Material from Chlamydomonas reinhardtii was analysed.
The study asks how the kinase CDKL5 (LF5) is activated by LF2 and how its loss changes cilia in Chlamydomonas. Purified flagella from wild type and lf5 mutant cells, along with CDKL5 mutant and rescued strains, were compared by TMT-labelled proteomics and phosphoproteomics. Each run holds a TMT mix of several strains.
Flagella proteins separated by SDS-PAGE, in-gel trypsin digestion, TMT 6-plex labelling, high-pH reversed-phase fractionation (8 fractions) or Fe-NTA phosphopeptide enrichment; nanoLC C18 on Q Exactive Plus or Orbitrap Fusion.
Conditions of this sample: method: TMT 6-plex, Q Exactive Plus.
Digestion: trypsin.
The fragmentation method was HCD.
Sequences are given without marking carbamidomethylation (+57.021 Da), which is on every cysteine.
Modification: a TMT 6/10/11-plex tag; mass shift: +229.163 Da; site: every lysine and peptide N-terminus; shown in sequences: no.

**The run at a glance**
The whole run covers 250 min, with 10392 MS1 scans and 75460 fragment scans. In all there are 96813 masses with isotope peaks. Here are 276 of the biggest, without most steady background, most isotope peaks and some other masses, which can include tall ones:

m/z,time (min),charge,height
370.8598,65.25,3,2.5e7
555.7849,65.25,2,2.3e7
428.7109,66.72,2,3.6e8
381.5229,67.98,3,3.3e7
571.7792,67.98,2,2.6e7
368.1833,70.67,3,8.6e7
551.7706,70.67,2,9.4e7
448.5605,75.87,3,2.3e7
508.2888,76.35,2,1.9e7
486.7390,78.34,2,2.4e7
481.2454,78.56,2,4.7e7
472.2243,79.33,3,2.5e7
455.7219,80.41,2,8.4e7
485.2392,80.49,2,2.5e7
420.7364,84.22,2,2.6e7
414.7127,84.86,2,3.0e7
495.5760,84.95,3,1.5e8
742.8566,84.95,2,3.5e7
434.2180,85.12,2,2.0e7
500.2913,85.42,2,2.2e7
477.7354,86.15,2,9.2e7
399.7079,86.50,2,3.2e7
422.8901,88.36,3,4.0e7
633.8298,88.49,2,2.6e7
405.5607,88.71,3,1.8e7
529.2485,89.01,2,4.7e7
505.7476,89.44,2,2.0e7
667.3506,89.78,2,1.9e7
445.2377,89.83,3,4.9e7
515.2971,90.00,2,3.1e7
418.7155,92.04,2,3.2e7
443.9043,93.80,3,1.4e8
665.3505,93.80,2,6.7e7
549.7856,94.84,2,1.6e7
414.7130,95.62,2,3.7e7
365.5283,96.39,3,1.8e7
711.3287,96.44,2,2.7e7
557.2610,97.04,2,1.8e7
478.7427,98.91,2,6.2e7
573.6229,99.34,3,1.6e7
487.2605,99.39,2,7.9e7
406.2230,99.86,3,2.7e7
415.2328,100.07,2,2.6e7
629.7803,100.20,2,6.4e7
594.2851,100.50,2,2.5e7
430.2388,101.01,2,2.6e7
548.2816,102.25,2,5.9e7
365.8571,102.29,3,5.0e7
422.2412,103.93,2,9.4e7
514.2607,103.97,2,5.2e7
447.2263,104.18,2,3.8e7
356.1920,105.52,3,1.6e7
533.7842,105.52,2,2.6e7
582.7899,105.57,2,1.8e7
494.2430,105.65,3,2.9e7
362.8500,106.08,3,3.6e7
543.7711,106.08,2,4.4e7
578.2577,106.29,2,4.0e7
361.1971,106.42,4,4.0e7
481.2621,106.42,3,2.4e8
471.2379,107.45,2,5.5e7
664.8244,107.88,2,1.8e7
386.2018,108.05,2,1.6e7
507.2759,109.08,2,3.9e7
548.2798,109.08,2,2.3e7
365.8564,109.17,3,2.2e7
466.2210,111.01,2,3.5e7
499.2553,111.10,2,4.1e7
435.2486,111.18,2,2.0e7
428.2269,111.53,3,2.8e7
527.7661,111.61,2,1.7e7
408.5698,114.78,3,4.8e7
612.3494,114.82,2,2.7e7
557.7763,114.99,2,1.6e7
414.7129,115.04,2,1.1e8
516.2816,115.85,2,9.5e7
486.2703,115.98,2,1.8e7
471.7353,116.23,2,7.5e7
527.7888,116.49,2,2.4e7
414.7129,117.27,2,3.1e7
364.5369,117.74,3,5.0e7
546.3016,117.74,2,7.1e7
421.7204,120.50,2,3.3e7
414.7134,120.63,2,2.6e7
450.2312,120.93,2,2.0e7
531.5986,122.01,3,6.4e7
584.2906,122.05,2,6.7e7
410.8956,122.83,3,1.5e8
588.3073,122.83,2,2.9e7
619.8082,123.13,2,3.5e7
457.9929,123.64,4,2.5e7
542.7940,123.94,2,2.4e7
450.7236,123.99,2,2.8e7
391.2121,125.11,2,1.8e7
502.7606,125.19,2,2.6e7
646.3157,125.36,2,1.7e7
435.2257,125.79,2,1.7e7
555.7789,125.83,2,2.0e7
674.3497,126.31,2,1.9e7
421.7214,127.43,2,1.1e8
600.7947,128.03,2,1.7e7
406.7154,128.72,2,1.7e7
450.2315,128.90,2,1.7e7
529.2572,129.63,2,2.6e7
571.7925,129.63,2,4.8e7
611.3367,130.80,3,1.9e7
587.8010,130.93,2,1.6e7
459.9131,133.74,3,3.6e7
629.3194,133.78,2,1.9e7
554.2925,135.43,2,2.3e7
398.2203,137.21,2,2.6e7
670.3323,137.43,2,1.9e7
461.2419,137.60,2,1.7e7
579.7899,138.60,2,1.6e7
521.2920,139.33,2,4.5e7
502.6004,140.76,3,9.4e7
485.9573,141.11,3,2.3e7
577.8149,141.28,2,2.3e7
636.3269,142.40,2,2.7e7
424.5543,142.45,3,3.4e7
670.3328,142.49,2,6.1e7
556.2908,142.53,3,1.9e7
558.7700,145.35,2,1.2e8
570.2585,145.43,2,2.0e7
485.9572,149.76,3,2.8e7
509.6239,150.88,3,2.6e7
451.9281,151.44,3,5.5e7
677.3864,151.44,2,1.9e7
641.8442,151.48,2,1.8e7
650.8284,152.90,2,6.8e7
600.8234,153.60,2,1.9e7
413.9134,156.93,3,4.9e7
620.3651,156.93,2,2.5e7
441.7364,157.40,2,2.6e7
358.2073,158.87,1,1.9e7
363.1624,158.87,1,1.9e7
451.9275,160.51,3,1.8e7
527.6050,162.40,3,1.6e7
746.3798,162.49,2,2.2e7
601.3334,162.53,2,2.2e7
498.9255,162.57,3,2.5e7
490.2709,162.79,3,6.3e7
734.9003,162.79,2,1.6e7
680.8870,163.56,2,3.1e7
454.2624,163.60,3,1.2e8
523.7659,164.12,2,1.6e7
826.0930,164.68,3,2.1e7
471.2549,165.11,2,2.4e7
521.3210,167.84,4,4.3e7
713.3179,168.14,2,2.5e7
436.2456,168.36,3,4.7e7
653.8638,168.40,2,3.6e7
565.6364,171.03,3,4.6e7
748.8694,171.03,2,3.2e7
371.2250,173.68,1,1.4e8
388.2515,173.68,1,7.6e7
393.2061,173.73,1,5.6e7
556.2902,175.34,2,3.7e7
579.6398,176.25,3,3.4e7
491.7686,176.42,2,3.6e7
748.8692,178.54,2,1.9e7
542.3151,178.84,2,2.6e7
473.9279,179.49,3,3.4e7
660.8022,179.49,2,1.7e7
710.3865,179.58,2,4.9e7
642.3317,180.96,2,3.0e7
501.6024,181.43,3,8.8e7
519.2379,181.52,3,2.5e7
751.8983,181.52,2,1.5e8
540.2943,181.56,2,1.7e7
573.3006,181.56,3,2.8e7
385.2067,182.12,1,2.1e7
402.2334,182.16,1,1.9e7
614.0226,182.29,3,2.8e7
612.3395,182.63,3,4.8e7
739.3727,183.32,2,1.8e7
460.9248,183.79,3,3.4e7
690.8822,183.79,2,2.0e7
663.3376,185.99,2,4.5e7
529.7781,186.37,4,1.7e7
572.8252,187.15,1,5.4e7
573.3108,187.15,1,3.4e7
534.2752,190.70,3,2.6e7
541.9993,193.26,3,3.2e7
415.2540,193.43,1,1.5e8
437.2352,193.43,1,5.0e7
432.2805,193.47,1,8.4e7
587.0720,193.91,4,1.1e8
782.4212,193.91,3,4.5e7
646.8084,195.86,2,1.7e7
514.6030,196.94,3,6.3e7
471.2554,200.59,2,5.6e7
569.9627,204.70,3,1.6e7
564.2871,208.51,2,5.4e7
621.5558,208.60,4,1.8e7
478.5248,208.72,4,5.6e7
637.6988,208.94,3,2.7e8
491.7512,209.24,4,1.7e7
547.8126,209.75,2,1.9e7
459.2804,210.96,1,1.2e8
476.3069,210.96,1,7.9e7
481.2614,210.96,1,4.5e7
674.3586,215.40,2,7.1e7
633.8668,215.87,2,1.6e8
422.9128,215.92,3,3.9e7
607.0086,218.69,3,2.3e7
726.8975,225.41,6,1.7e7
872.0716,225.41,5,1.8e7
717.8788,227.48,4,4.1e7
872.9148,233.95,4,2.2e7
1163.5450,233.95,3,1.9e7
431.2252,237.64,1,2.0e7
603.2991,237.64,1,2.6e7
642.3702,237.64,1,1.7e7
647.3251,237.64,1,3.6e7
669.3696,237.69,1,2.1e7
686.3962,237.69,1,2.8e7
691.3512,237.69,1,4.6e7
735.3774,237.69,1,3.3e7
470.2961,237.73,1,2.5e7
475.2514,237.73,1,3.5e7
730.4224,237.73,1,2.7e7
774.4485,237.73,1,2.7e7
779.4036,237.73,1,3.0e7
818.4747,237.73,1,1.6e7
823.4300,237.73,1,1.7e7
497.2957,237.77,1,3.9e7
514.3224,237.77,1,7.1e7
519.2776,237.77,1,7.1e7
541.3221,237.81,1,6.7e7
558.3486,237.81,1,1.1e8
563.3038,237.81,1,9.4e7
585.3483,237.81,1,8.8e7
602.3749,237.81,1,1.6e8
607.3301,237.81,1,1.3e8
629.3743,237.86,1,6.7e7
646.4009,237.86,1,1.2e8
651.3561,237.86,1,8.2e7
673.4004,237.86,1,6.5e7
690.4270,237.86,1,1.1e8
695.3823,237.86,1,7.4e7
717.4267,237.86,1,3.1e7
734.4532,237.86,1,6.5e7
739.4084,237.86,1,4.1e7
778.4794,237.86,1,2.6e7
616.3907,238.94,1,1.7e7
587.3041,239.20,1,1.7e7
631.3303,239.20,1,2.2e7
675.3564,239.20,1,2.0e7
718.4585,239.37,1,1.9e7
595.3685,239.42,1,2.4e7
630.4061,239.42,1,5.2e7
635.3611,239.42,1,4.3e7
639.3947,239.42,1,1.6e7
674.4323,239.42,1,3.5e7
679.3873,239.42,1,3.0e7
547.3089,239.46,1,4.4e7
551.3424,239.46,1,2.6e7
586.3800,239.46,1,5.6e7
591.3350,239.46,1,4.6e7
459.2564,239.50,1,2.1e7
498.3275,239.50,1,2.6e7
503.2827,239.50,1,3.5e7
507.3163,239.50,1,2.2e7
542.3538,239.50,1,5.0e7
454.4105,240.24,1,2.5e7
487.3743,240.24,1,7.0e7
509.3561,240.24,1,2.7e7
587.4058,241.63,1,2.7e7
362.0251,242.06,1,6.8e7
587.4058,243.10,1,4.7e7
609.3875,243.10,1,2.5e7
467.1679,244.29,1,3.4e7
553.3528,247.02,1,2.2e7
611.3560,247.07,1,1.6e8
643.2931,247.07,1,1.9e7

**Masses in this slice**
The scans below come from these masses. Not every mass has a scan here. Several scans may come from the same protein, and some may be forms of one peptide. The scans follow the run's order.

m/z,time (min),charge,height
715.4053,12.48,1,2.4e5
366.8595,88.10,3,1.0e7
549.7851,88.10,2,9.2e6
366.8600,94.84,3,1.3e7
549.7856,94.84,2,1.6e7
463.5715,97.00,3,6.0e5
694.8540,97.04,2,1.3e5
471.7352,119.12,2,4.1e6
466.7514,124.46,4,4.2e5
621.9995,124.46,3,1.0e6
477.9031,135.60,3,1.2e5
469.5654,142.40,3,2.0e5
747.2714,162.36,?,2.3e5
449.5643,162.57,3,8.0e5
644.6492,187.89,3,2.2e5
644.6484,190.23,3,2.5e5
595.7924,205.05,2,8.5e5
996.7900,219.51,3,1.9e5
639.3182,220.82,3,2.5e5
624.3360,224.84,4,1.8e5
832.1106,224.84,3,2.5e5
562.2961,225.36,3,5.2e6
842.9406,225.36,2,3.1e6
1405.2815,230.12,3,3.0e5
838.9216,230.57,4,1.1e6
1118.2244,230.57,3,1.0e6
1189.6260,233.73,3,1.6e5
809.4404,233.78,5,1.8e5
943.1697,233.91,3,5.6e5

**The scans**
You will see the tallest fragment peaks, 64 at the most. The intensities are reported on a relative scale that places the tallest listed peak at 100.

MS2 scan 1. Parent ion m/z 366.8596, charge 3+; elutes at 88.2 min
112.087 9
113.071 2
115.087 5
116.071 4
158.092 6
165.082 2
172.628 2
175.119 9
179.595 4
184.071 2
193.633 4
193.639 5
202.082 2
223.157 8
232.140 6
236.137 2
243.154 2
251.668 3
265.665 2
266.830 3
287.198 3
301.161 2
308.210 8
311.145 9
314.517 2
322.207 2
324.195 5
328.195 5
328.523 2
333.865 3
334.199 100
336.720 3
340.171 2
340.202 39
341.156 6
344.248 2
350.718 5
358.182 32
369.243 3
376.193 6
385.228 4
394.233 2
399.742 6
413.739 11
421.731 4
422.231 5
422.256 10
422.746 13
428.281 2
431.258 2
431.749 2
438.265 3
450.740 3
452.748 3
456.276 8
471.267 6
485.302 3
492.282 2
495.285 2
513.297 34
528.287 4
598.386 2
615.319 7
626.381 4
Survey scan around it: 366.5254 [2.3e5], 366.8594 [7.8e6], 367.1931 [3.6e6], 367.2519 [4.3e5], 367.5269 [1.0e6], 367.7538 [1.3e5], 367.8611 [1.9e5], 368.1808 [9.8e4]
First choice: RSGLGS(+79.97)GR
Probability: 0.99
Source protein: Uncharacterized protein (CHLRE_12g531800v5, A8IVW2)
Labelled peaks: y1 at 175.119, y2 at 232.140, b1(2+) at 193.639, b3(2+) at 265.665, b4(2+) at 322.207, b5(2+) at 350.718, y1-NH3 at 158.092, y3-H3PO4 at 301.161, y4-H3PO4 at 358.182, y4-H3PO4(2+) at 179.595, y5-H3PO4 at 471.267, y5-H3PO4(2+) at 236.137, y6-H3PO4 at 528.287, y7-H3PO4 at 615.319, b2-NH3 at 456.276, b3-NH3 at 513.297, b4-NH3 at 626.381, b6-H3PO4(2+) at 385.228, b7-H3PO4(2+) at 413.739, precursor-H3PO4(3+) at 334.199, Imm-R-NH3 at 112.087

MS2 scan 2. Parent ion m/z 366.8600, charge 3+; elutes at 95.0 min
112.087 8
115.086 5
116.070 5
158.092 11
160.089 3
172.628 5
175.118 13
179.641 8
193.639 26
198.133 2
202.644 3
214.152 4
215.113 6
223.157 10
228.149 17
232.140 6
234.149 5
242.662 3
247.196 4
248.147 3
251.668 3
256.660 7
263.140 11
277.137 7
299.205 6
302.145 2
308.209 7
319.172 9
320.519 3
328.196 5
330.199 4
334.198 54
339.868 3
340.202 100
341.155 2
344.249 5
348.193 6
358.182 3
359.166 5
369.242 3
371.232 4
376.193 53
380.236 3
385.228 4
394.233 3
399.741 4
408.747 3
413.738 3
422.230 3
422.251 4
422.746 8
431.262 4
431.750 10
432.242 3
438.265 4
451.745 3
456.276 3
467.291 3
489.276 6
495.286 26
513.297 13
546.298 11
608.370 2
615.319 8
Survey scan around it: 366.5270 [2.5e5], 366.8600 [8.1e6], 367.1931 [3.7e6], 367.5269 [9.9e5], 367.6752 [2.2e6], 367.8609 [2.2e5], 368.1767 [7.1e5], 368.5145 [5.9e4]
The same precursor as scan 1, but 7 min later. A modification may sit on another residue here, which would move the fragments between the two sites. Recurring here: that scan's b1(2+), y1 and y2.
First choice: RS(+79.97)GLGSGR
Probability: 0.99
Source protein: Uncharacterized protein (CHLRE_12g531800v5, A8IVW2)
Labelled peaks: y1 at 175.118, y2 at 232.140, y3 at 319.172, y3(2+) at 160.089, y4 at 376.193, y5 at 489.276, y6 at 546.298, b1(2+) at 193.639, b2(2+) at 277.137, y1-NH3 at 158.092, y2-NH3 at 215.113, y3-NH3 at 302.145, y4-H2O at 358.182, y4-NH3 at 359.166, y7-H3PO4 at 615.319, b2-H3PO4(2+) at 228.149, b3-H3PO4(2+) at 256.660, b6-H3PO4(2+) at 385.228, b7-H3PO4(2+) at 413.738, precursor-H3PO4(3+) at 334.198, Imm-R-NH3 at 112.087

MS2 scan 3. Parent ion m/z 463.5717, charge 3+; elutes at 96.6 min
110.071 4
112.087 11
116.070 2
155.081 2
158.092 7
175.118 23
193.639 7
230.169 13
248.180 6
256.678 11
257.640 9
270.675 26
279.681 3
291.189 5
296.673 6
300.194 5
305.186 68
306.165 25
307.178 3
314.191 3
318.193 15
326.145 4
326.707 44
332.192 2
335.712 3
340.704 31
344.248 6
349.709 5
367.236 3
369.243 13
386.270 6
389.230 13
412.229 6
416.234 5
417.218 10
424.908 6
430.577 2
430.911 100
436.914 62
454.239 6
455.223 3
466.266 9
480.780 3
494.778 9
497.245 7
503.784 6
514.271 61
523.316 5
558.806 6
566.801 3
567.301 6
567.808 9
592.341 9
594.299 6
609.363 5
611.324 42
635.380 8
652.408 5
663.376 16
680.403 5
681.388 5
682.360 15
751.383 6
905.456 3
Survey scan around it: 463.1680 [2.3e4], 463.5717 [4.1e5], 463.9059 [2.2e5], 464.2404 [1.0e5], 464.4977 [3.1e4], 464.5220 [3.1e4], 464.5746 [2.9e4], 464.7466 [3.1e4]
First choice: RPGS(+79.97)APPGGQR
Probability: 0.99
Source protein: Uncharacterized protein (CHLRE_14g631650v5, A0A2K3CYS3)
Labelled peaks: y1 at 175.118, y4 at 417.218, y5 at 514.271, y5(2+) at 257.640, y6 at 611.324, y6(2+) at 306.165, y7 at 682.360, b1 at 386.270, b1(2+) at 193.639, b3(2+) at 270.675, y1-NH3 at 158.092, y5-NH3 at 497.245, y6-NH3 at 594.299, y8-H3PO4 at 751.383, y10-H3PO4 at 905.456, b3-NH3 at 523.316, b4-H3PO4 at 609.363, b4-H3PO4(2+) at 305.186, b5-H3PO4 at 680.403, b5-H3PO4(2+) at 340.704, b6-H3PO4(2+) at 389.230, b8-H3PO4(2+) at 466.266, b9-H3PO4(2+) at 494.778, b10-H3PO4(2+) at 558.806, precursor-H3PO4(3+) at 430.911, internal-PG at 155.081, Imm-R-NH3 at 112.087, tag ion at 230.169

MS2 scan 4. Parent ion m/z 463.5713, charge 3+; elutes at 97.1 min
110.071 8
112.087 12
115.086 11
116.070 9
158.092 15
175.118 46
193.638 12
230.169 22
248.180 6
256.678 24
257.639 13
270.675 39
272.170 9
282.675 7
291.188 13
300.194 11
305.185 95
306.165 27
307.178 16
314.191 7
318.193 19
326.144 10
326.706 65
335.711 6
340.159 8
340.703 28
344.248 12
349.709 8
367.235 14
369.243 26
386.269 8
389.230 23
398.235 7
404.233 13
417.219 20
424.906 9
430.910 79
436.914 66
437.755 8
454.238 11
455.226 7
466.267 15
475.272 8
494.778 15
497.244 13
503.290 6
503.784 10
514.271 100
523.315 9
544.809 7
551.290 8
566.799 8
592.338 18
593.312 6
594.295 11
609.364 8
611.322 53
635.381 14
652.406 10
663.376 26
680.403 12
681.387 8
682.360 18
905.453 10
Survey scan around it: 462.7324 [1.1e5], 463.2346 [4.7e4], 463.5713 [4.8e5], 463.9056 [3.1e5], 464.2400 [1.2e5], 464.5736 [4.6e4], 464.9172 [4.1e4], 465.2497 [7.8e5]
Same precursor as scan 3. Recurring here: that scan's b3(2+), y1, y4, y5, y5(2+), y6, y6(2+) and y7.
First choice: RPGS(+79.97)APPGGQR
Probability: 0.99
Source protein: Uncharacterized protein (CHLRE_14g631650v5, A0A2K3CYS3)
Labelled peaks: y1 at 175.118, y4 at 417.219, y5 at 514.271, y5(2+) at 257.639, y6 at 611.322, y6(2+) at 306.165, y7 at 682.360, b1 at 386.269, b1(2+) at 193.638, b3(2+) at 270.675, y1-NH3 at 158.092, y5-NH3 at 497.244, y6-NH3 at 594.295, y10-H3PO4 at 905.453, b3-NH3 at 523.315, b4-H3PO4 at 609.364, b4-H3PO4(2+) at 305.185, b5-H3PO4 at 680.403, b5-H3PO4(2+) at 340.703, b6-H3PO4(2+) at 389.230, b7-H3PO4(2+) at 437.755, b8-H3PO4(2+) at 466.267, b9-H3PO4(2+) at 494.778, precursor-H3PO4(3+) at 430.910, internal-PGGQ at 340.159, Imm-R-NH3 at 112.087, tag ion at 230.169

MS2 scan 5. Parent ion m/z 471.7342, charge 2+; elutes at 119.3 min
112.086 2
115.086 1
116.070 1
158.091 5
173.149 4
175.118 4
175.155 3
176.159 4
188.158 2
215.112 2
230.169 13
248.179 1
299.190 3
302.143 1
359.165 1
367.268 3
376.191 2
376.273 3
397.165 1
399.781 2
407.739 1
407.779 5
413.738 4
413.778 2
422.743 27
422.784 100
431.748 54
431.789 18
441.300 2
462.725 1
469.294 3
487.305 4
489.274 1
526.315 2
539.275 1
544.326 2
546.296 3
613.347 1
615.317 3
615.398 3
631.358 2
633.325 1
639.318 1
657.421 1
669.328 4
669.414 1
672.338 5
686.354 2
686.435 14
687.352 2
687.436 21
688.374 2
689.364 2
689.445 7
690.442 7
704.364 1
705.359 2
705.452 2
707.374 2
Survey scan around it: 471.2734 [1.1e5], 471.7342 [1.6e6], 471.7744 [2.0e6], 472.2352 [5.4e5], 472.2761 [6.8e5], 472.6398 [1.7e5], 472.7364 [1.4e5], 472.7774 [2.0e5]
Compared with scan 2, the neutral mass is about 156.10 Da lighter. The peaks in common include scan 2's y1, y4, y5 and y6.
First choice: S(+79.97)GLGSGR
Probability: 0.99
Source protein: Uncharacterized protein (CHLRE_12g531800v5, A8IVW2)
Labelled peaks: y1 at 175.118, y4 at 376.191, y5 at 489.274, y6 at 546.296, b1 at 397.165, y1-NH3 at 158.091, y2-NH3 at 215.112, y3-NH3 at 302.143, y4-NH3 at 359.165, b3-H3PO4 at 469.294, b4-H3PO4 at 526.315, b5-H3PO4 at 613.347, a3 at 539.275, precursor-H3PO4(2+) at 422.743, precursor-H2O(2+) at 462.725, Imm-R-NH3 at 112.086, tag ion at 230.169

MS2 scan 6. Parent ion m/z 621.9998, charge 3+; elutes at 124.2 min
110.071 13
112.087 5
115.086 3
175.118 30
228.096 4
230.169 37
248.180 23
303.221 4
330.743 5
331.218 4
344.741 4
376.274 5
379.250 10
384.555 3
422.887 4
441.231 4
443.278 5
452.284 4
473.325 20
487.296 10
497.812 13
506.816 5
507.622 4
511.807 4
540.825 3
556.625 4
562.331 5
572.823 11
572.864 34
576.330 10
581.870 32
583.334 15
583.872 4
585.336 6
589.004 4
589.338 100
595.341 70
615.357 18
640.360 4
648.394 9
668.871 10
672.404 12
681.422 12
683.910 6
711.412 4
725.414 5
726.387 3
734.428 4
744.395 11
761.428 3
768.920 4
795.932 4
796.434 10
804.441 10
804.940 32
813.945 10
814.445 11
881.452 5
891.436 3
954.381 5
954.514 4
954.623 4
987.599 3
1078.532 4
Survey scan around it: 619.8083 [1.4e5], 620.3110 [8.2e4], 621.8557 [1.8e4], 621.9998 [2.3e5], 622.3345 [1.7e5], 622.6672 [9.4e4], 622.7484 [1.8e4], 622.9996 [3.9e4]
First choice: TKS(+79.97)QHEQGIAAR
Probability: 0.99
Source protein: Uncharacterized protein (CHLRE_12g531800v5, A8IVW2)
Labelled peaks: y1 at 175.118, y5 at 487.296, y6 at 615.357, y7 at 744.395, y8 at 881.452, y8(2+) at 441.231, b1 at 331.218, b2(2+) at 344.741, y7-H2O at 726.387, y10-H3PO4 at 1078.532, b3-H3PO4(2+) at 379.250, b4-H3PO4(2+) at 443.278, b5-H3PO4(2+) at 511.807, b6-H3PO4(2+) at 576.330, b7-H3PO4(2+) at 640.360, b8-H3PO4(2+) at 668.871, b9-H3PO4(2+) at 725.414, a1 at 303.221, precursor-H3PO4(3+) at 589.338, Imm-H at 110.071, Imm-R-NH3 at 112.087, tag ion at 230.169

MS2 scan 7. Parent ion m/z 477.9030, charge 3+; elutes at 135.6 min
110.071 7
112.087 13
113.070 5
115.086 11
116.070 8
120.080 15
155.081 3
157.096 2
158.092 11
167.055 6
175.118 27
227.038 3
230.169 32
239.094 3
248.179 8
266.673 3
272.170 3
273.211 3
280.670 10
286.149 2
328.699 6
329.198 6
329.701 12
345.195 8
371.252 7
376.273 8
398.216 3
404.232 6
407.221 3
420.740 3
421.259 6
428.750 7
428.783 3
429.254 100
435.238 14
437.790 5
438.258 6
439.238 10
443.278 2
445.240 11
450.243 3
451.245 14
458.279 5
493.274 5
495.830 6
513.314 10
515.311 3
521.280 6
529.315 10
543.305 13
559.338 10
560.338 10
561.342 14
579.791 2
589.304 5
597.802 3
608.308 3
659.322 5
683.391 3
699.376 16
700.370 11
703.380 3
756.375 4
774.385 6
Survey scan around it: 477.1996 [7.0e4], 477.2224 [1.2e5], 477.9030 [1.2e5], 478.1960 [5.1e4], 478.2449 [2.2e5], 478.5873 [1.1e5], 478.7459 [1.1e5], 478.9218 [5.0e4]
First choice: SSRPS(+79.97)SAFQR
Probability: 0.75
Alternatives: SSRPSS(+79.97)AFQR [0.25]
Localization is not certain.
Source protein: Uncharacterized protein (CHLRE_14g631650v5, A0A2K3CYS3)
Labelled peaks for the first candidate: y1 at 175.118, y3 at 450.243, y4 at 521.280, y5 at 608.308, b2 at 404.232, b3 at 560.338, b3(2+) at 280.670, b4(2+) at 329.198, y1-NH3 at 158.092, y2-NH3 at 286.149, y7-H3PO4 at 774.385, b3-NH3 at 543.305, b6-H3PO4(2+) at 407.221, precursor-H3PO4(3+) at 445.240, Imm-R-NH3 at 112.087, Imm-F at 120.080, tag ion at 230.169

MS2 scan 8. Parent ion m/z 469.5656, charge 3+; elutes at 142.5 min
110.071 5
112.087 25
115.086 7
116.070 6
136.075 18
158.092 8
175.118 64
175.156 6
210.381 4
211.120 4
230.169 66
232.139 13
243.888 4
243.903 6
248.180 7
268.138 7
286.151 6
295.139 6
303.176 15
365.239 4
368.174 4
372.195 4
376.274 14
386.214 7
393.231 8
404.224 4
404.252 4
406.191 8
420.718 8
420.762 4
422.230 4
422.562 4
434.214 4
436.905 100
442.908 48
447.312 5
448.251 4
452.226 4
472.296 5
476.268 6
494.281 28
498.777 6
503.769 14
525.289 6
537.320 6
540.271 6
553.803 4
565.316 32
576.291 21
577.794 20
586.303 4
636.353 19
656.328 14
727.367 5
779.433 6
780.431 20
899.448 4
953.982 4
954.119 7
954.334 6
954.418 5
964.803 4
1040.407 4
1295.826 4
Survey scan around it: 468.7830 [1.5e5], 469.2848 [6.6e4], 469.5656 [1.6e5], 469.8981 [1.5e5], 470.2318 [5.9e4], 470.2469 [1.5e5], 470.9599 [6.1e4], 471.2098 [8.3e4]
First choice: YTAAMRT(+79.97)QR
Probability: 0.95
Source protein: Calponin-homology (CH) domain-containing protein (CHLRE_17g704300v5, A0A2K3CP55)
Labelled peaks: y1 at 175.118, y2 at 303.176, b1 at 393.231, b2 at 494.281, b3 at 565.316, b4 at 636.353, y1-NH3 at 158.092, y2-NH3 at 286.151, y3-H3PO4 at 386.214, b2-H2O at 476.268, b7-H3PO4(2+) at 503.769, a1 at 365.239, a3 at 537.320, precursor-H3PO4(3+) at 436.905, Imm-R-NH3 at 112.087, Imm-Y at 136.075, tag ion at 230.169

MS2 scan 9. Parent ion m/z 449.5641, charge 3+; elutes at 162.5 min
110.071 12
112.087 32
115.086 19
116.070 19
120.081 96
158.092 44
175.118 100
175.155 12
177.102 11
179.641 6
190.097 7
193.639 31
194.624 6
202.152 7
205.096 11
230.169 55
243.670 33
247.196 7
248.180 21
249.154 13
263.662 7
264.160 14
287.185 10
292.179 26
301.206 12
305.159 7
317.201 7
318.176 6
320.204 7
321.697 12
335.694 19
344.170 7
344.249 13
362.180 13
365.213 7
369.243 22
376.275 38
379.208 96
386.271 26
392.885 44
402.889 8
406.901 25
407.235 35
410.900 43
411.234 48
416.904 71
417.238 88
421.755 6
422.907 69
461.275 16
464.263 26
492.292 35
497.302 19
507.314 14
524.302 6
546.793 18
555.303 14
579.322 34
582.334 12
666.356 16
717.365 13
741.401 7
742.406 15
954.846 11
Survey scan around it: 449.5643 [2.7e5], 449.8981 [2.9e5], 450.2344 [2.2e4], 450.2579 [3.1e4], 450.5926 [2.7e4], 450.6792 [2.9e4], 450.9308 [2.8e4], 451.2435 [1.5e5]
First choice: RQS(+79.97)SSLGFR
Probability: 0.99
Source protein: Calponin-homology (CH) domain-containing protein (CHLRE_17g704300v5, A0A2K3CP55)
Labelled peaks: y1 at 175.118, y3 at 379.208, y4 at 492.292, y5 at 579.322, y6 at 666.356, b1 at 386.271, b1(2+) at 193.639, y1-NH3 at 158.092, y2-NH3 at 305.159, y3-NH3 at 362.180, b2-NH3 at 497.302, b2-NH3(2+) at 249.154, b3-H3PO4(2+) at 292.179, b4-H3PO4(2+) at 335.694, b7-H3PO4(2+) at 464.263, precursor-H3PO4(3+) at 416.904, internal-GF-CO at 177.102, internal-GF at 205.096, Imm-R-NH3 at 112.087, Imm-F at 120.081, tag ion at 230.169, precursor-H3PO4(3+) M+1 at 417.238

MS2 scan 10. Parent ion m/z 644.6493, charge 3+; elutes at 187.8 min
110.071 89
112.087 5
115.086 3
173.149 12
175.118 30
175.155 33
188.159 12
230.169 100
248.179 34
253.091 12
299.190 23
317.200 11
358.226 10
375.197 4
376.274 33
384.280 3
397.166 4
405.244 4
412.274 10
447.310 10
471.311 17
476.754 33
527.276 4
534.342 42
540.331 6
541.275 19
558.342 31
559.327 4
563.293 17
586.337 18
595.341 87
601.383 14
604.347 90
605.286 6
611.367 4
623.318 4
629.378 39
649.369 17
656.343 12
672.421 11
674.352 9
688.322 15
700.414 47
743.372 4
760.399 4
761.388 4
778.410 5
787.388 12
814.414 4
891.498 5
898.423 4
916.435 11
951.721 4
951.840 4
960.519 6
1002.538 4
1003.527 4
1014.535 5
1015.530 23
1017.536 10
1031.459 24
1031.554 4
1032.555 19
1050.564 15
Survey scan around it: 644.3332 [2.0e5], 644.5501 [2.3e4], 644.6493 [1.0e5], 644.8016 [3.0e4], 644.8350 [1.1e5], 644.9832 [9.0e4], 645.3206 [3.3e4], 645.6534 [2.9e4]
First choice: GALSAAHDEVM(+15.99)TEAER
Probability: 0.99
Source protein: Uncharacterized protein (CHLRE_12g531800v5, A8IVW2)
Labelled peaks: y1 at 175.118, y3 at 375.197, y5 at 605.286, b2 at 358.226, b3 at 471.311, b4 at 558.342, b5 at 629.378, b6 at 700.414, b8(2+) at 476.754, b9(2+) at 541.275, y6-CH4SO at 688.322, y7-CH4SO at 787.388, y8-CH4SO at 916.435, y9-CH4SO at 1031.459, b4-H2O at 540.331, b5-H2O at 611.367, a5 at 601.383, a6 at 672.421, Imm-H at 110.071, Imm-R-NH3 at 112.087, tag ion at 230.169

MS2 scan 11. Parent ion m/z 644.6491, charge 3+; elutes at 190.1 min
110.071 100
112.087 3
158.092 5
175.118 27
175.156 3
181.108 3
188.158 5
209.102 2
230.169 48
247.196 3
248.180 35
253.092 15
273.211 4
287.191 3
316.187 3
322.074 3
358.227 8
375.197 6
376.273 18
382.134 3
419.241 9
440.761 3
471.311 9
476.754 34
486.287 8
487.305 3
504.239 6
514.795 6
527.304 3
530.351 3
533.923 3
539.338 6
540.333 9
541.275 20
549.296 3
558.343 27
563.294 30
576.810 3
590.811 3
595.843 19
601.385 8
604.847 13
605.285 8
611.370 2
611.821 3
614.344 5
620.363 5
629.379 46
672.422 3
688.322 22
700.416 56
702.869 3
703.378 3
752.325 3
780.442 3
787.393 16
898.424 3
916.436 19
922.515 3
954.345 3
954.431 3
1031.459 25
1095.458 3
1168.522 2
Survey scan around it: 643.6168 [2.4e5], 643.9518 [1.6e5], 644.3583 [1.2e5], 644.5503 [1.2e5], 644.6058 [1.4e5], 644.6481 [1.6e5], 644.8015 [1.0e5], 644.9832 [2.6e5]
The same precursor as scan 10, but 2 min later. The peaks in common include that scan's b4, b5, b6, b8(2+), b9(2+), y1, y3 and y5.
First choice: GALSAAHDEVM(+15.99)TEAER
Probability: 0.99
Source protein: Uncharacterized protein (CHLRE_12g531800v5, A8IVW2)
Labelled peaks: y1 at 175.118, y3 at 375.197, y4 at 504.239, y5 at 605.285, y6 at 752.325, y9 at 1095.458, b1 at 287.191, b2 at 358.227, b3 at 471.311, b4 at 558.343, b5 at 629.379, b6 at 700.416, b7(2+) at 419.241, b8(2+) at 476.754, b9(2+) at 541.275, b10(2+) at 590.811, y1-NH3 at 158.092, y6-CH4SO at 688.322, y7-CH4SO at 787.393, y8-CH4SO at 916.436, y9-CH4SO at 1031.459, y10-CH4SO at 1168.522, b4-H2O at 540.333, b5-H2O at 611.370, a4 at 530.351, a5 at 601.385, a6 at 672.422, internal-AH-CO at 181.108, internal-AH at 209.102, internal-HD at 253.092, internal-HDE at 382.134, Imm-H at 110.071, Imm-R-NH3 at 112.087, tag ion at 230.169

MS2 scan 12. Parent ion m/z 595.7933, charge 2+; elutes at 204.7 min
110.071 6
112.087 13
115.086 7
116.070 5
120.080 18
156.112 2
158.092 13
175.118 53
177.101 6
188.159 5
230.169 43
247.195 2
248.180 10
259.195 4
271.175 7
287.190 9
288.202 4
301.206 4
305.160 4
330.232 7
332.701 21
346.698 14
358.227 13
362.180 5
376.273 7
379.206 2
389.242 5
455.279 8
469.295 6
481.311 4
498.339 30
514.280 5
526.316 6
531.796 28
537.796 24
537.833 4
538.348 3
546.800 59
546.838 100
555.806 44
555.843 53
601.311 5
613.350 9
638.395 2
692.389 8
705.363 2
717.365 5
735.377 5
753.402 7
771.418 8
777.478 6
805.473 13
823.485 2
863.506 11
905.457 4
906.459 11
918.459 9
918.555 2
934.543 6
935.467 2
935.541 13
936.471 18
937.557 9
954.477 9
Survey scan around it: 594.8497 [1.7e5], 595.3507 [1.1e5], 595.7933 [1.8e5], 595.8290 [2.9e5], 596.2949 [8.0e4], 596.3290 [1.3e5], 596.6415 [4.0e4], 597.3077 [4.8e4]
First choice: QSS(+79.97)SLGFR
Probability: 0.45
Alternatives: QS(+79.97)SSLGFR [0.35]; QSSS(+79.97)LGFR [0.15]
Localization is not certain.
Source protein: Calponin-homology (CH) domain-containing protein (CHLRE_17g704300v5, A0A2K3CP55)
Labelled peaks for the first candidate: y1 at 175.118, y3 at 379.206, b1 at 358.227, y1-NH3 at 158.092, y2-NH3 at 305.160, y3-NH3 at 362.180, y7-H3PO4 at 735.377, b3-H3PO4 at 514.280, b4-H3PO4 at 601.311, b6-H3PO4 at 771.418, a1 at 330.232, precursor-H3PO4(2+) at 546.800, Imm-R-NH3 at 112.087, Imm-F at 120.080, tag ion at 230.169

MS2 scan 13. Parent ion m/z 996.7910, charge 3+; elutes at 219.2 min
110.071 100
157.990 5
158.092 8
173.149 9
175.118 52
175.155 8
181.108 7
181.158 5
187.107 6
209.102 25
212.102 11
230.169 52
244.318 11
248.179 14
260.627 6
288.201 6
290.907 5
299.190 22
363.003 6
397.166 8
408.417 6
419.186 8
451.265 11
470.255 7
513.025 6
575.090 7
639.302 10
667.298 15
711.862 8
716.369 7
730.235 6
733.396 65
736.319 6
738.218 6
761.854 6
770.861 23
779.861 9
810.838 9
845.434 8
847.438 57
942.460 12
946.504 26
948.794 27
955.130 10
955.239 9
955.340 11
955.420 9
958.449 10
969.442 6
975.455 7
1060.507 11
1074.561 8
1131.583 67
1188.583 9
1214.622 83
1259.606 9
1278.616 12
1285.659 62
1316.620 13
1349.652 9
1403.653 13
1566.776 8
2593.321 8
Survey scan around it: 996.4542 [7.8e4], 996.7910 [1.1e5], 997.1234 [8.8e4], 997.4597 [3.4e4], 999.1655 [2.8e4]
First choice: S(+79.97)GNVSTSSEQAGSHAM(+15.99)GQVNPNAYLR as its M+1 isotope
Probability: 0.99
Source protein: Uncharacterized protein (CHLRE_12g531800v5, A8IVW2)
Labelled peaks: y1 at 175.118, y2 at 288.201, y3 at 451.265, y6 at 733.396, y7 at 847.438, y8 at 946.504, y9 at 1074.561, y10 at 1131.583, y11 at 1278.616, y12 at 1349.652, b1 at 397.166, b4 at 667.298, y1-NH3 at 158.092, y6-NH3 at 716.369, y11-CH4SO at 1214.622, y12-CH4SO at 1285.659, y15-CH4SO at 1566.776, b3-H3PO4 at 470.255, b5-H2O at 736.319, b9-H3PO4 at 1060.507, b11-H3PO4 at 1259.606, b12-H3PO4 at 1316.620, b13-H3PO4 at 1403.653, b14-H3PO4(2+) at 770.861, b14-H2O(2+) at 810.838, a4 at 639.302, internal-HA-CO at 181.108, internal-VS at 187.107, internal-HA at 209.102, internal-NP at 212.102, Imm-H at 110.071, tag ion at 230.169

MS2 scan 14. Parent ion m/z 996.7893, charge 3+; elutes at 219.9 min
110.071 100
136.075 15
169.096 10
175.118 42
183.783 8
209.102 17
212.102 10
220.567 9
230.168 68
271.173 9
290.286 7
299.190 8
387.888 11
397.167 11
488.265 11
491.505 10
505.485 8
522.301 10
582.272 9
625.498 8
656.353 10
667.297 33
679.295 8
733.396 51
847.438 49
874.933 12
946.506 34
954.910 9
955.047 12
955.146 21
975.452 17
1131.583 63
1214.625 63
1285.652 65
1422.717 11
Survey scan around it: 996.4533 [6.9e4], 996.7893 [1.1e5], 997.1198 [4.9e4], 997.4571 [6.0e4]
First choice: S(+79.97)GNVSTSSEQAGSHAM(+15.99)GQVNPNAYLR as its M+1 isotope
Probability: 0.75
Alternatives: SGNVS(+79.97)TSSEQAGSHAM(+15.99)GQVNPNAYLR as its M+1 isotope [0.10]
Localization is not certain.
Source protein: Uncharacterized protein (CHLRE_12g531800v5, A8IVW2)
Labelled peaks for the first candidate: y1 at 175.118, y4 at 522.301, y6 at 733.396, y7 at 847.438, y8 at 946.506, y10 at 1131.583, b1 at 397.167, b4 at 667.297, y2-NH3 at 271.173, y11-CH4SO at 1214.625, y12-CH4SO at 1285.652, y13-CH4SO at 1422.717, b5-H3PO4 at 656.353, internal-HA at 209.102, internal-NP at 212.102, Imm-H at 110.071, Imm-Y at 136.075, tag ion at 230.168

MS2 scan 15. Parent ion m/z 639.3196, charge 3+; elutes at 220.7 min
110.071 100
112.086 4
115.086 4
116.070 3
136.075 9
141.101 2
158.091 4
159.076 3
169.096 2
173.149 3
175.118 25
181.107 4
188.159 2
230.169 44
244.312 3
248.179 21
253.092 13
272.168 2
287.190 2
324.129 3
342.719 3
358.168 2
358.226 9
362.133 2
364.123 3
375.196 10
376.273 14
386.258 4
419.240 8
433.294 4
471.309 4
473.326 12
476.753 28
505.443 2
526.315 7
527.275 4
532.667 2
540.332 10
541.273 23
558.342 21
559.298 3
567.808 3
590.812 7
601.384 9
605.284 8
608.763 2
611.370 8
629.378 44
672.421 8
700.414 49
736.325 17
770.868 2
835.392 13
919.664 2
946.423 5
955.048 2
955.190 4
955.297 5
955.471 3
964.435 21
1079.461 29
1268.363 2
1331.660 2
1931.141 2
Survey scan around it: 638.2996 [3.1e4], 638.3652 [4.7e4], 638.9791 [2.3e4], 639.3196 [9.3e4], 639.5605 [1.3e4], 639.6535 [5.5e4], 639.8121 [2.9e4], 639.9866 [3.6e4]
Compared with scan 11, the neutral mass is about 15.99 Da lighter. Recurring here: scan 11's b6, b7(2+), b8(2+), b9(2+), b10(2+), y1, y3 and y5. Shifted by that mass: that scan's y6 to 736.325, y9 to 1079.461.
First choice: GALSAAHDEVMTEAER
Probability: 0.99
Source protein: Uncharacterized protein (CHLRE_12g531800v5, A8IVW2)
Labelled peaks: y1 at 175.118, y3 at 375.196, y5 at 605.284, y6 at 736.325, y7 at 835.392, y8 at 964.435, y9 at 1079.461, y10(2+) at 608.763, b1 at 287.190, b2 at 358.226, b3 at 471.309, b4 at 558.342, b5 at 629.378, b6 at 700.414, b7(2+) at 419.240, b8(2+) at 476.753, b9(2+) at 541.273, b10(2+) at 590.812, y1-NH3 at 158.091, y3-NH3 at 358.168, y8-H2O at 946.423, b4-H2O at 540.332, b5-H2O at 611.370, a5 at 601.384, a6 at 672.421, internal-SA at 159.076, internal-HD at 253.092, internal-AHD at 324.129, internal-MTE at 362.133, Imm-H at 110.071, Imm-R-NH3 at 112.086, tag ion at 230.169

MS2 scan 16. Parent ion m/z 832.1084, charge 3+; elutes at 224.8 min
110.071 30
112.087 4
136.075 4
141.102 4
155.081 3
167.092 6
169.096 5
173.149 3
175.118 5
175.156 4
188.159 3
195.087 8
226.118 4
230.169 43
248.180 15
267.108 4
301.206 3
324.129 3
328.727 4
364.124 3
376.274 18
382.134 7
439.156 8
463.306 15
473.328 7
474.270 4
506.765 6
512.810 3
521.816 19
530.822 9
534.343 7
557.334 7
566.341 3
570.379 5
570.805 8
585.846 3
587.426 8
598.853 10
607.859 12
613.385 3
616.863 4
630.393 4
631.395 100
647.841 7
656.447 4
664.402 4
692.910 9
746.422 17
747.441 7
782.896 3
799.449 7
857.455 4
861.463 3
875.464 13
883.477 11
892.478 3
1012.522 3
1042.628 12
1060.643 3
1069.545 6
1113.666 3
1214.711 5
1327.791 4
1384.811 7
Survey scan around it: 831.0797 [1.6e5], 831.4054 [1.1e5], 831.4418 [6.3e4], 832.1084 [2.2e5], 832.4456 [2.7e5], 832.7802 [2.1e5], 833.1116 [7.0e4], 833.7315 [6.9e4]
First choice: KS(+79.97)TGLDATLGHEDPASK
Probability: 0.95
Source protein: Calponin-homology (CH) domain-containing protein (CHLRE_17g704300v5, A0A2K3CP55)
Labelled peaks: y1 at 376.274, y2 at 463.306, y3 at 534.343, y4 at 631.395, y5 at 746.422, y6 at 875.464, y7 at 1012.522, y7(2+) at 506.765, y8 at 1069.545, b1 at 587.426, b6(2+) at 570.805, y4-H2O at 613.385, y6-H2O at 857.455, b2-H3PO4 at 656.447, b2-H3PO4(2+) at 328.727, b6-H3PO4 at 1042.628, b6-H3PO4(2+) at 521.816, b7-H3PO4 at 1113.666, b7-H3PO4(2+) at 557.334, b8-H3PO4 at 1214.711, b8-H3PO4(2+) at 607.859, b8-H2O(2+) at 647.841, b9-H3PO4 at 1327.791, b9-H3PO4(2+) at 664.402, b10-H3PO4 at 1384.811, b10-H3PO4(2+) at 692.910, b13-H3PO4(2+) at 883.477, precursor-H3PO4(3+) at 799.449, internal-PA-CO at 141.102, internal-GH-CO at 167.092, internal-PA at 169.096, internal-GH at 195.087, internal-HE at 267.108, internal-GHE at 324.129, internal-HED-H2O at 364.124, internal-HED at 382.134, internal-S(+79.97)TGL at 439.156, Imm-H at 110.071, tag ion at 230.169

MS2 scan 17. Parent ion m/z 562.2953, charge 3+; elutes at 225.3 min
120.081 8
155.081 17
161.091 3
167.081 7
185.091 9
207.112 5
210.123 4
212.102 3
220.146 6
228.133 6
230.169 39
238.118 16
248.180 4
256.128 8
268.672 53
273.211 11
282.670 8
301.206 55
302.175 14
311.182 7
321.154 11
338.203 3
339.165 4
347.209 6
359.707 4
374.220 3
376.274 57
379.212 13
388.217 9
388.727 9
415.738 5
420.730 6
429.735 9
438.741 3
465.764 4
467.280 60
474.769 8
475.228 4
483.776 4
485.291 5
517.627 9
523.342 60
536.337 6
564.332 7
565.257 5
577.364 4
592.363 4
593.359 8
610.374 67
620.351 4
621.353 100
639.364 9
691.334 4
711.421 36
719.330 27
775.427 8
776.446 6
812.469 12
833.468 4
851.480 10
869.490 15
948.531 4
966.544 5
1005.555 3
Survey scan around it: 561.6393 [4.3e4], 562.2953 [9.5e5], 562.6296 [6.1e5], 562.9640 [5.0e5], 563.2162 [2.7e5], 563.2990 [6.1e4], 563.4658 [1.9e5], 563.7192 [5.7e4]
First choice: APS(+79.97)PGPGTTSFK
Probability: 0.99
Source protein: Uncharacterized protein (CHLRE_14g631650v5, A0A2K3CYS3)
Labelled peaks: y1 at 376.274, y2 at 523.342, y3 at 610.374, y4 at 711.421, y5 at 812.469, y6 at 869.490, y7 at 966.544, y7(2+) at 483.776, b1 at 301.206, b3 at 565.257, b5 at 719.330, y3-H2O at 592.363, y4-H2O(2+) at 347.209, y6-H2O at 851.480, y7-H2O at 948.531, y7-H2O(2+) at 474.769, y8-H2O at 1005.555, b3-H3PO4 at 467.280, b4-H3PO4 at 564.332, b5-H3PO4 at 621.353, b7-H3PO4 at 775.427, a1 at 273.211, a5 at 691.334, internal-PG at 155.081, internal-GPG at 212.102, internal-PGT-H2O at 238.118, internal-PGT at 256.128, Imm-F at 120.081, tag ion at 230.169

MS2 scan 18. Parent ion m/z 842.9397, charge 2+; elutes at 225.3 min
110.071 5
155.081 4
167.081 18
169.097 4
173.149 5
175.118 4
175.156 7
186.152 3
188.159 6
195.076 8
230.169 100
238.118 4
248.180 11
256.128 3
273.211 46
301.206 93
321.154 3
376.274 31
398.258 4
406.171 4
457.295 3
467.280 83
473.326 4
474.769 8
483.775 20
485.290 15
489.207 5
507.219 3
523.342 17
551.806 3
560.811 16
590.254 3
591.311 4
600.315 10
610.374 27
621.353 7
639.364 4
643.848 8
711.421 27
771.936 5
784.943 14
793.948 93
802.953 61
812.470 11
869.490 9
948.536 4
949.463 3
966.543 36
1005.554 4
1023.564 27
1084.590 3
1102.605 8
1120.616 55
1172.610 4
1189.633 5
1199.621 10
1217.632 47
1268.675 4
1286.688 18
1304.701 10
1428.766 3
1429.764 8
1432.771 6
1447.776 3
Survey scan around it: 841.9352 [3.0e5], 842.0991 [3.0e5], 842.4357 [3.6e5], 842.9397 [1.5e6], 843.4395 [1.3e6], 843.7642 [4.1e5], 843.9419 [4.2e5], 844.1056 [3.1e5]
The same neutral mass as scan 17, at another charge and at about the same time. Recurring here: that scan's y1, y2, y3, y4, y5, y6, y7 and y7(2+).
First choice: APS(+79.97)PGPGTTSFK
Probability: 0.99
Source protein: Uncharacterized protein (CHLRE_14g631650v5, A0A2K3CYS3)
Labelled peaks: y1 at 376.274, y2 at 523.342, y3 at 610.374, y4 at 711.421, y5 at 812.470, y6 at 869.490, y7 at 966.543, y7(2+) at 483.775, y8 at 1023.564, y9 at 1120.616, y9(2+) at 560.811, b1 at 301.206, b2 at 398.258, y7-H2O at 948.536, y7-H2O(2+) at 474.769, y8-H2O at 1005.554, y9-H2O at 1102.605, y9-H2O(2+) at 551.806, y10-H3PO4 at 1189.633, y11-H3PO4 at 1286.688, y11-H3PO4(2+) at 643.848, b3-H3PO4 at 467.280, b5-H3PO4 at 621.353, a1 at 273.211, precursor-H3PO4(2+) at 793.948, internal-PG at 155.081, internal-PGT-H2O at 238.118, internal-PGT at 256.128, tag ion at 230.169

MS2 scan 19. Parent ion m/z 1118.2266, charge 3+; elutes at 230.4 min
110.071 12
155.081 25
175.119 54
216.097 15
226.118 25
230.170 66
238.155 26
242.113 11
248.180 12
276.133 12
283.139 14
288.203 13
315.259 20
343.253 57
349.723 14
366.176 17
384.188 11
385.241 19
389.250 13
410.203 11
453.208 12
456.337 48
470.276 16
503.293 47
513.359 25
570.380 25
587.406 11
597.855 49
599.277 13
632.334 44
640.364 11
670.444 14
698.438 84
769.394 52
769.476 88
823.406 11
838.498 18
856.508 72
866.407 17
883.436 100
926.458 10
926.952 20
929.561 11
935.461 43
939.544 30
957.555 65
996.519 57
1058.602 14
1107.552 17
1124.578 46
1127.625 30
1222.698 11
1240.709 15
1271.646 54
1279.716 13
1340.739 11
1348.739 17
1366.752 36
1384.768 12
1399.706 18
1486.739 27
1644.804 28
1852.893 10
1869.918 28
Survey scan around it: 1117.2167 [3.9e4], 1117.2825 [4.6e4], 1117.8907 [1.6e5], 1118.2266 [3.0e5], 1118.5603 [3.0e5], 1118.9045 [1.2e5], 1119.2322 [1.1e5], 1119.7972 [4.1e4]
First choice: LIGGQASTTSLGS(+79.97)PGAGTSQFQINHENTLR as its M+1 isotope
Probability: 0.80
Alternatives: LIGGQASTTS(+79.97)LGSPGAGTSQFQINHENTLR as its M+1 isotope [0.15]
Localization is not certain.
Source protein: Uncharacterized protein (CHLRE_12g531800v5, A8IVW2)
Labelled peaks for the first candidate: y1 at 175.119, y2 at 288.203, y3 at 389.250, y4 at 503.293, y5 at 632.334, y6 at 769.394, y7 at 883.436, y8 at 996.519, y9 at 1124.578, y10 at 1271.646, y11 at 1399.706, y12 at 1486.739, y14 at 1644.804, y17 at 1869.918, y17(2+) at 935.461, b1 at 343.253, b2 at 456.337, b3 at 513.359, b4 at 570.380, b5 at 698.438, b6 at 769.476, b7 at 856.508, b8 at 957.555, b9 at 1058.602, y7-NH3 at 866.407, y9-NH3 at 1107.552, y17-NH3 at 1852.893, y17-H2O(2+) at 926.458, y17-NH3(2+) at 926.952, b7-H2O at 838.498, b8-H2O at 939.544, b10-H2O at 1127.625, b11-H2O at 1240.709, b13-H3PO4 at 1384.768, a1 at 315.259, a5 at 670.444, a8 at 929.561, internal-PG at 155.081, internal-SQ at 216.097, internal-PGA at 226.118, internal-QF at 276.133, internal-PGAG at 283.139, internal-PGAGT at 384.188, Imm-H at 110.071, tag ion at 230.170

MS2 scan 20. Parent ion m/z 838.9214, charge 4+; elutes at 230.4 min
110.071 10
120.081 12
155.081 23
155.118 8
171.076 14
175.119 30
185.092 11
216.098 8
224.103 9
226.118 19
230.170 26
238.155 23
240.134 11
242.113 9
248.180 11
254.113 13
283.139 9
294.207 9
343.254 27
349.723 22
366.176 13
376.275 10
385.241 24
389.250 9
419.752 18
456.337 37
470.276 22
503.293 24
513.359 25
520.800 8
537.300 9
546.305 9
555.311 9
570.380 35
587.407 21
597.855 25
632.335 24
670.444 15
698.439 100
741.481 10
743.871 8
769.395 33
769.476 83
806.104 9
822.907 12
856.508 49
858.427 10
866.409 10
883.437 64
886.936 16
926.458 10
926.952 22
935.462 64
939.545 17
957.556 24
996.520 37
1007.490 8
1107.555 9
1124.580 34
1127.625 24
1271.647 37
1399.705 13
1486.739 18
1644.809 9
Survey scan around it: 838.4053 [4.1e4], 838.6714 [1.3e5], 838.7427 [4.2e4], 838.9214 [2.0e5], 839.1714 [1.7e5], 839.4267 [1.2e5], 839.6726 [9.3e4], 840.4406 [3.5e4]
First choice: LIGGQASTTS(+79.97)LGSPGAGTSQFQINHENTLR as its M+1 isotope
Probability: 0.55
Alternatives: LIGGQASTTSLGS(+79.97)PGAGTSQFQINHENTLR as its M+1 isotope [0.25]; LIGGQASTT(+79.97)SLGSPGAGTSQFQINHENTLR as its M+1 isotope [0.10]
Localization is not certain.
Source protein: Uncharacterized protein (CHLRE_12g531800v5, A8IVW2)
Labelled peaks for the first candidate: y1 at 175.119, y3 at 389.250, y4 at 503.293, y5 at 632.335, y6 at 769.395, y7 at 883.437, y8 at 996.520, y9 at 1124.580, y10 at 1271.647, y11 at 1399.705, y12 at 1486.739, y12(2+) at 743.871, y14 at 1644.809, y14(2+) at 822.907, y15(2+) at 858.427, y16(2+) at 886.936, y17(2+) at 935.462, y19(2+) at 1007.490, b1 at 343.254, b2 at 456.337, b3 at 513.359, b4 at 570.380, b5 at 698.439, b6 at 769.476, b7 at 856.508, b8 at 957.556, y7-NH3 at 866.409, y9-NH3 at 1107.555, y17-H2O(2+) at 926.458, y17-NH3(2+) at 926.952, b8-H2O at 939.545, b10-H3PO4 at 1127.625, a5 at 670.444, a6 at 741.481, internal-PG at 155.081, internal-SP at 185.092, internal-SQ at 216.098, internal-GSP-H2O at 224.103, internal-PGA at 226.118, internal-GSP at 242.113, internal-PGAG at 283.139, Imm-H at 110.071, Imm-F at 120.081, tag ion at 230.170

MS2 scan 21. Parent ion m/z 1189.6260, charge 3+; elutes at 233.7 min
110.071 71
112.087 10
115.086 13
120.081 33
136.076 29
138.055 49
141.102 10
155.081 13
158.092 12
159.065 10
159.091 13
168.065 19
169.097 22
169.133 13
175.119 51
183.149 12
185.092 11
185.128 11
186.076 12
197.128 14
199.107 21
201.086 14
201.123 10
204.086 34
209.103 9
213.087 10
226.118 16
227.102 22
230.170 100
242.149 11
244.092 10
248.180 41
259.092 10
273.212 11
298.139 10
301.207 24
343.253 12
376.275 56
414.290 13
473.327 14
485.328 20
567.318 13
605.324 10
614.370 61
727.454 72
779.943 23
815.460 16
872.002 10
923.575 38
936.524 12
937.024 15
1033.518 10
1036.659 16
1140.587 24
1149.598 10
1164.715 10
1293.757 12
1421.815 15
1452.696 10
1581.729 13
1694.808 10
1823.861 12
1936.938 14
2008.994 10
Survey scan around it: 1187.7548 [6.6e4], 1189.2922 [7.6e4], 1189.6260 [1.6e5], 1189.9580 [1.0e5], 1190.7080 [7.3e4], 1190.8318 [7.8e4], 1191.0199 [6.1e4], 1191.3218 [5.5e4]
First choice: ALAELPVLQEQHALEIEEYQNAIEETVTR as its M+1 isotope
Probability: 0.99
Source protein: Uncharacterized protein (CHLRE_12g531800v5, A8IVW2)
Labelled peaks: y1 at 175.119, y5 at 605.324, y12 at 1452.696, y13 at 1581.729, y14 at 1694.808, y15 at 1823.861, y16 at 1936.938, b1 at 301.207, b2 at 414.290, b3 at 485.328, b4 at 614.370, b5 at 727.454, b7 at 923.575, b8 at 1036.659, b9 at 1164.715, b10 at 1293.757, b11 at 1421.815, b12(2+) at 779.943, b13(2+) at 815.460, b14(2+) at 872.002, b15(2+) at 936.524, y1-NH3 at 158.092, a1 at 273.212, internal-PV-CO at 169.133, internal-LA at 185.128, internal-PV at 197.128, internal-AE at 201.086, internal-TV at 201.123, internal-HA at 209.103, internal-LQ at 242.149, internal-EE at 259.092, Imm-H at 110.071, Imm-R-NH3 at 112.087, Imm-Y at 136.076, tag ion at 230.170, b15(2+) M+1 at 937.024

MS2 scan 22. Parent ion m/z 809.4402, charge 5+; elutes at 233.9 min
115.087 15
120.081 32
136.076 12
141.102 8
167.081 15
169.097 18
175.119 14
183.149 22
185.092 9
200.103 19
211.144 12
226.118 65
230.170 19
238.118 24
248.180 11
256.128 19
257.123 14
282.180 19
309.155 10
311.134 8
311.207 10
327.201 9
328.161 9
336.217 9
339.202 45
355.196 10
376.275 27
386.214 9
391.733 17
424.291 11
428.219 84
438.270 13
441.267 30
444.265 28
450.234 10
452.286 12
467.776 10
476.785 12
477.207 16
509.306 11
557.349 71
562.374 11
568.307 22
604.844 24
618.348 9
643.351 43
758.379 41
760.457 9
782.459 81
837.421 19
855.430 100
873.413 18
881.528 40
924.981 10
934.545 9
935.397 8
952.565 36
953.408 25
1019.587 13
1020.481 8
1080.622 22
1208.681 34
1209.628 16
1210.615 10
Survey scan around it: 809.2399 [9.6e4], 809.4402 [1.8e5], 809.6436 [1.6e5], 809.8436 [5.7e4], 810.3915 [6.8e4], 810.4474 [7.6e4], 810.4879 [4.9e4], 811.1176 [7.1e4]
First choice: VDIPQVAQQPIAGLPALSAQPQIVAPSAVPN(+0.98)GS(+79.97)LAASR as its M+1 isotope
Probability: 0.90
Source protein: Uncharacterized protein (CHLRE_12g531800v5, A8IVW2)
Labelled peaks: y1 at 175.119, y9 at 953.408, y9(2+) at 477.207, b2 at 444.265, b3 at 557.349, b5 at 782.459, b6 at 881.528, b7 at 952.565, b8 at 1080.622, b9 at 1208.681, y4-H2O at 386.214, y7-H3PO4 at 643.351, y8-H3PO4 at 758.379, y9-H3PO4 at 855.430, y9-H2O at 935.397, y9-H3PO4(2+) at 428.219, y13-H3PO4 at 1209.628, internal-PA-CO at 141.102, internal-PS-H2O at 167.081, internal-PA at 169.097, internal-IP-CO at 183.149, internal-PS at 185.092, internal-AQ at 200.103, internal-IP at 211.144, internal-PQ at 226.118, internal-APS-H2O at 238.118, internal-APS at 256.128, internal-QQ at 257.123, internal-PIA at 282.180, internal-AQQ at 328.161, internal-IPQ at 339.202, internal-VAPS at 355.196, internal-IPQV at 438.270, internal-PIAGL at 452.286, internal-PQIVA at 509.306, internal-PALSAQ at 568.307, tag ion at 230.170

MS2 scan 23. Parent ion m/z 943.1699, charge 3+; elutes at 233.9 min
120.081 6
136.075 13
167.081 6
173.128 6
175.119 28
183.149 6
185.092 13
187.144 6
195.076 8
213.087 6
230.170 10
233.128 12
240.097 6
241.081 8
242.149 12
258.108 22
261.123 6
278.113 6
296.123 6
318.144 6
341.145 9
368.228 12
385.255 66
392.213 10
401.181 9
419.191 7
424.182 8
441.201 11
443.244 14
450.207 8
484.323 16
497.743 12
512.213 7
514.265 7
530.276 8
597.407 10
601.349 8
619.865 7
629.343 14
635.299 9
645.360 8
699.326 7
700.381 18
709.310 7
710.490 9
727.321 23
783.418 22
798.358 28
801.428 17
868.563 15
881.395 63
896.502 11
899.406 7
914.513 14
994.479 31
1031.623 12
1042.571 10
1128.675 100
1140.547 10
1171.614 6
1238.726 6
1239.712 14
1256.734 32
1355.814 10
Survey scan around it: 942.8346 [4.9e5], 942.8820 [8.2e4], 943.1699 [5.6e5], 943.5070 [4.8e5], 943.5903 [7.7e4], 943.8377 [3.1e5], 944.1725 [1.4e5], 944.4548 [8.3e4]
First choice: SGS(+79.97)SVATIQETTVQPYGTLLVPLR as its M+1 isotope
Probability: 0.75
Alternatives: S(+79.97)GSSVATIQETTVQPYGTLLVPLR as its M+1 isotope [0.15]
Localization is not certain.
Source protein: Calponin-homology (CH) domain-containing protein (CHLRE_17g704300v5, A0A2K3CP55)
Labelled peaks for the first candidate: y1 at 175.119, y3 at 385.255, y4 at 484.323, y5 at 597.407, y6 at 710.490, y8 at 868.563, y9 at 1031.623, y10 at 1128.675, y11 at 1256.734, b5 at 727.321, b6 at 798.358, b7 at 899.406, b9 at 1140.547, y3-NH3 at 368.228, y11-H2O at 1238.726, y11-NH3 at 1239.712, y11-H2O(2+) at 619.865, b3-H3PO4 at 443.244, b4-H3PO4 at 530.276, b5-H3PO4 at 629.343, b5-H2O at 709.310, b6-H3PO4 at 700.381, b7-H3PO4 at 801.428, b7-H2O at 881.395, b8-H3PO4 at 914.513, b8-H2O at 994.479, b9-H3PO4 at 1042.571, b10-H3PO4 at 1171.614, a5 at 699.326, internal-PY-CO at 233.128, internal-QE-H2O at 240.097, internal-IQ at 242.149, internal-QE at 258.108, internal-PY at 261.123, internal-PYG at 318.144, internal-PYGT at 419.191, internal-PYGTLL at 645.360, Imm-Y at 136.075, tag ion at 230.170

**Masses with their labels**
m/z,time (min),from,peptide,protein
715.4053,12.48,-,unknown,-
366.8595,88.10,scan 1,RSGLGS(+79.97)GR,Uncharacterized protein (A8IVW2)
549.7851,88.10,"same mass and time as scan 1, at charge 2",RSGLGS(+79.97)GR,Uncharacterized protein (A8IVW2)
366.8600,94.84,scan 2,RS(+79.97)GLGSGR,Uncharacterized protein (A8IVW2)
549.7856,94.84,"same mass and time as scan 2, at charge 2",RS(+79.97)GLGSGR,Uncharacterized protein (A8IVW2)
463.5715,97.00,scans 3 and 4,RPGS(+79.97)APPGGQR,Uncharacterized protein (A0A2K3CYS3)
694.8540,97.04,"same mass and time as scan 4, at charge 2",RPGS(+79.97)APPGGQR,Uncharacterized protein (A0A2K3CYS3)
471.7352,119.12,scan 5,S(+79.97)GLGSGR,Uncharacterized protein (A8IVW2)
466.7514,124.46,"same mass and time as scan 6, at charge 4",TKS(+79.97)QHEQGIAAR,Uncharacterized protein (A8IVW2)
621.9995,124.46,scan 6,TKS(+79.97)QHEQGIAAR,Uncharacterized protein (A8IVW2)
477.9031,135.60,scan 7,SSRPS(+79.97)SAFQR (site uncertain),Uncharacterized protein (A0A2K3CYS3)
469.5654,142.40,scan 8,YTAAMRT(+79.97)QR,Calponin-homology (CH) domain-containing protein (A0A2K3CP55)
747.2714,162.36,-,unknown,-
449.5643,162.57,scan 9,RQS(+79.97)SSLGFR,Calponin-homology (CH) domain-containing protein (A0A2K3CP55)
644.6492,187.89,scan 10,GALSAAHDEVM(+15.99)TEAER,Uncharacterized protein (A8IVW2)
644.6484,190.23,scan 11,GALSAAHDEVM(+15.99)TEAER,Uncharacterized protein (A8IVW2)
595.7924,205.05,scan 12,QSS(+79.97)SLGFR (site uncertain),Calponin-homology (CH) domain-containing protein (A0A2K3CP55)
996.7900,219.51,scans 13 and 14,S(+79.97)GNVSTSSEQAGSHAM(+15.99)GQVNPNAYLR as its M+1 isotope,Uncharacterized protein (A8IVW2)
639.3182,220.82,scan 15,GALSAAHDEVMTEAER,Uncharacterized protein (A8IVW2)
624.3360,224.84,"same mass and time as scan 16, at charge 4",KS(+79.97)TGLDATLGHEDPASK,Calponin-homology (CH) domain-containing protein (A0A2K3CP55)
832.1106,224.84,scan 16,KS(+79.97)TGLDATLGHEDPASK,Calponin-homology (CH) domain-containing protein (A0A2K3CP55)
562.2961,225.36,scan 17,APS(+79.97)PGPGTTSFK,Uncharacterized protein (A0A2K3CYS3)
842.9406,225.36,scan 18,APS(+79.97)PGPGTTSFK,Uncharacterized protein (A0A2K3CYS3)
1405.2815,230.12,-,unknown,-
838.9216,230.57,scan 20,LIGGQASTTS(+79.97)LGSPGAGTSQFQINHENTLR as its M+1 isotope (site uncertain),Uncharacterized protein (A8IVW2)
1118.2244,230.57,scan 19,LIGGQASTTSLGS(+79.97)PGAGTSQFQINHENTLR as its M+1 isotope (site uncertain),Uncharacterized protein (A8IVW2)
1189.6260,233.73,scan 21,ALAELPVLQEQHALEIEEYQNAIEETVTR as its M+1 isotope,Uncharacterized protein (A8IVW2)
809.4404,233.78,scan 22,VDIPQVAQQPIAGLPALSAQPQIVAPSAVPN(+0.98)GS(+79.97)LAASR as its M+1 isotope,Uncharacterized protein (A8IVW2)
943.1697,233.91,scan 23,SGS(+79.97)SVATIQETTVQPYGTLLVPLR as its M+1 isotope (site uncertain),Calponin-homology (CH) domain-containing protein (A0A2K3CP55)

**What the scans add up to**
- Scans 1, 2, 5, 6, 10, 11, 13, 14, 15, 19, 20, 21 and 22: 8 peptides of Uncharacterized protein (CHLRE_12g531800v5, A8IVW2). These scans cover residues 6-43, 67-95, 131-194, 262-273 and 318-333 of its 507 residues.
- Scans 3, 4, 7, 17 and 18: 3 peptides of Uncharacterized protein (CHLRE_14g631650v5, A0A2K3CYS3). These scans cover residues 282-292, 387-398 and 430-439 of its 693 residues.
- Scans 8, 9, 12, 16 and 23: 5 peptides of Calponin-homology (CH) domain-containing protein (CHLRE_17g704300v5, A0A2K3CP55). These scans cover residues 556-564, 1052-1060, 1858-1874 and 2591-2614 of its 2939 residues.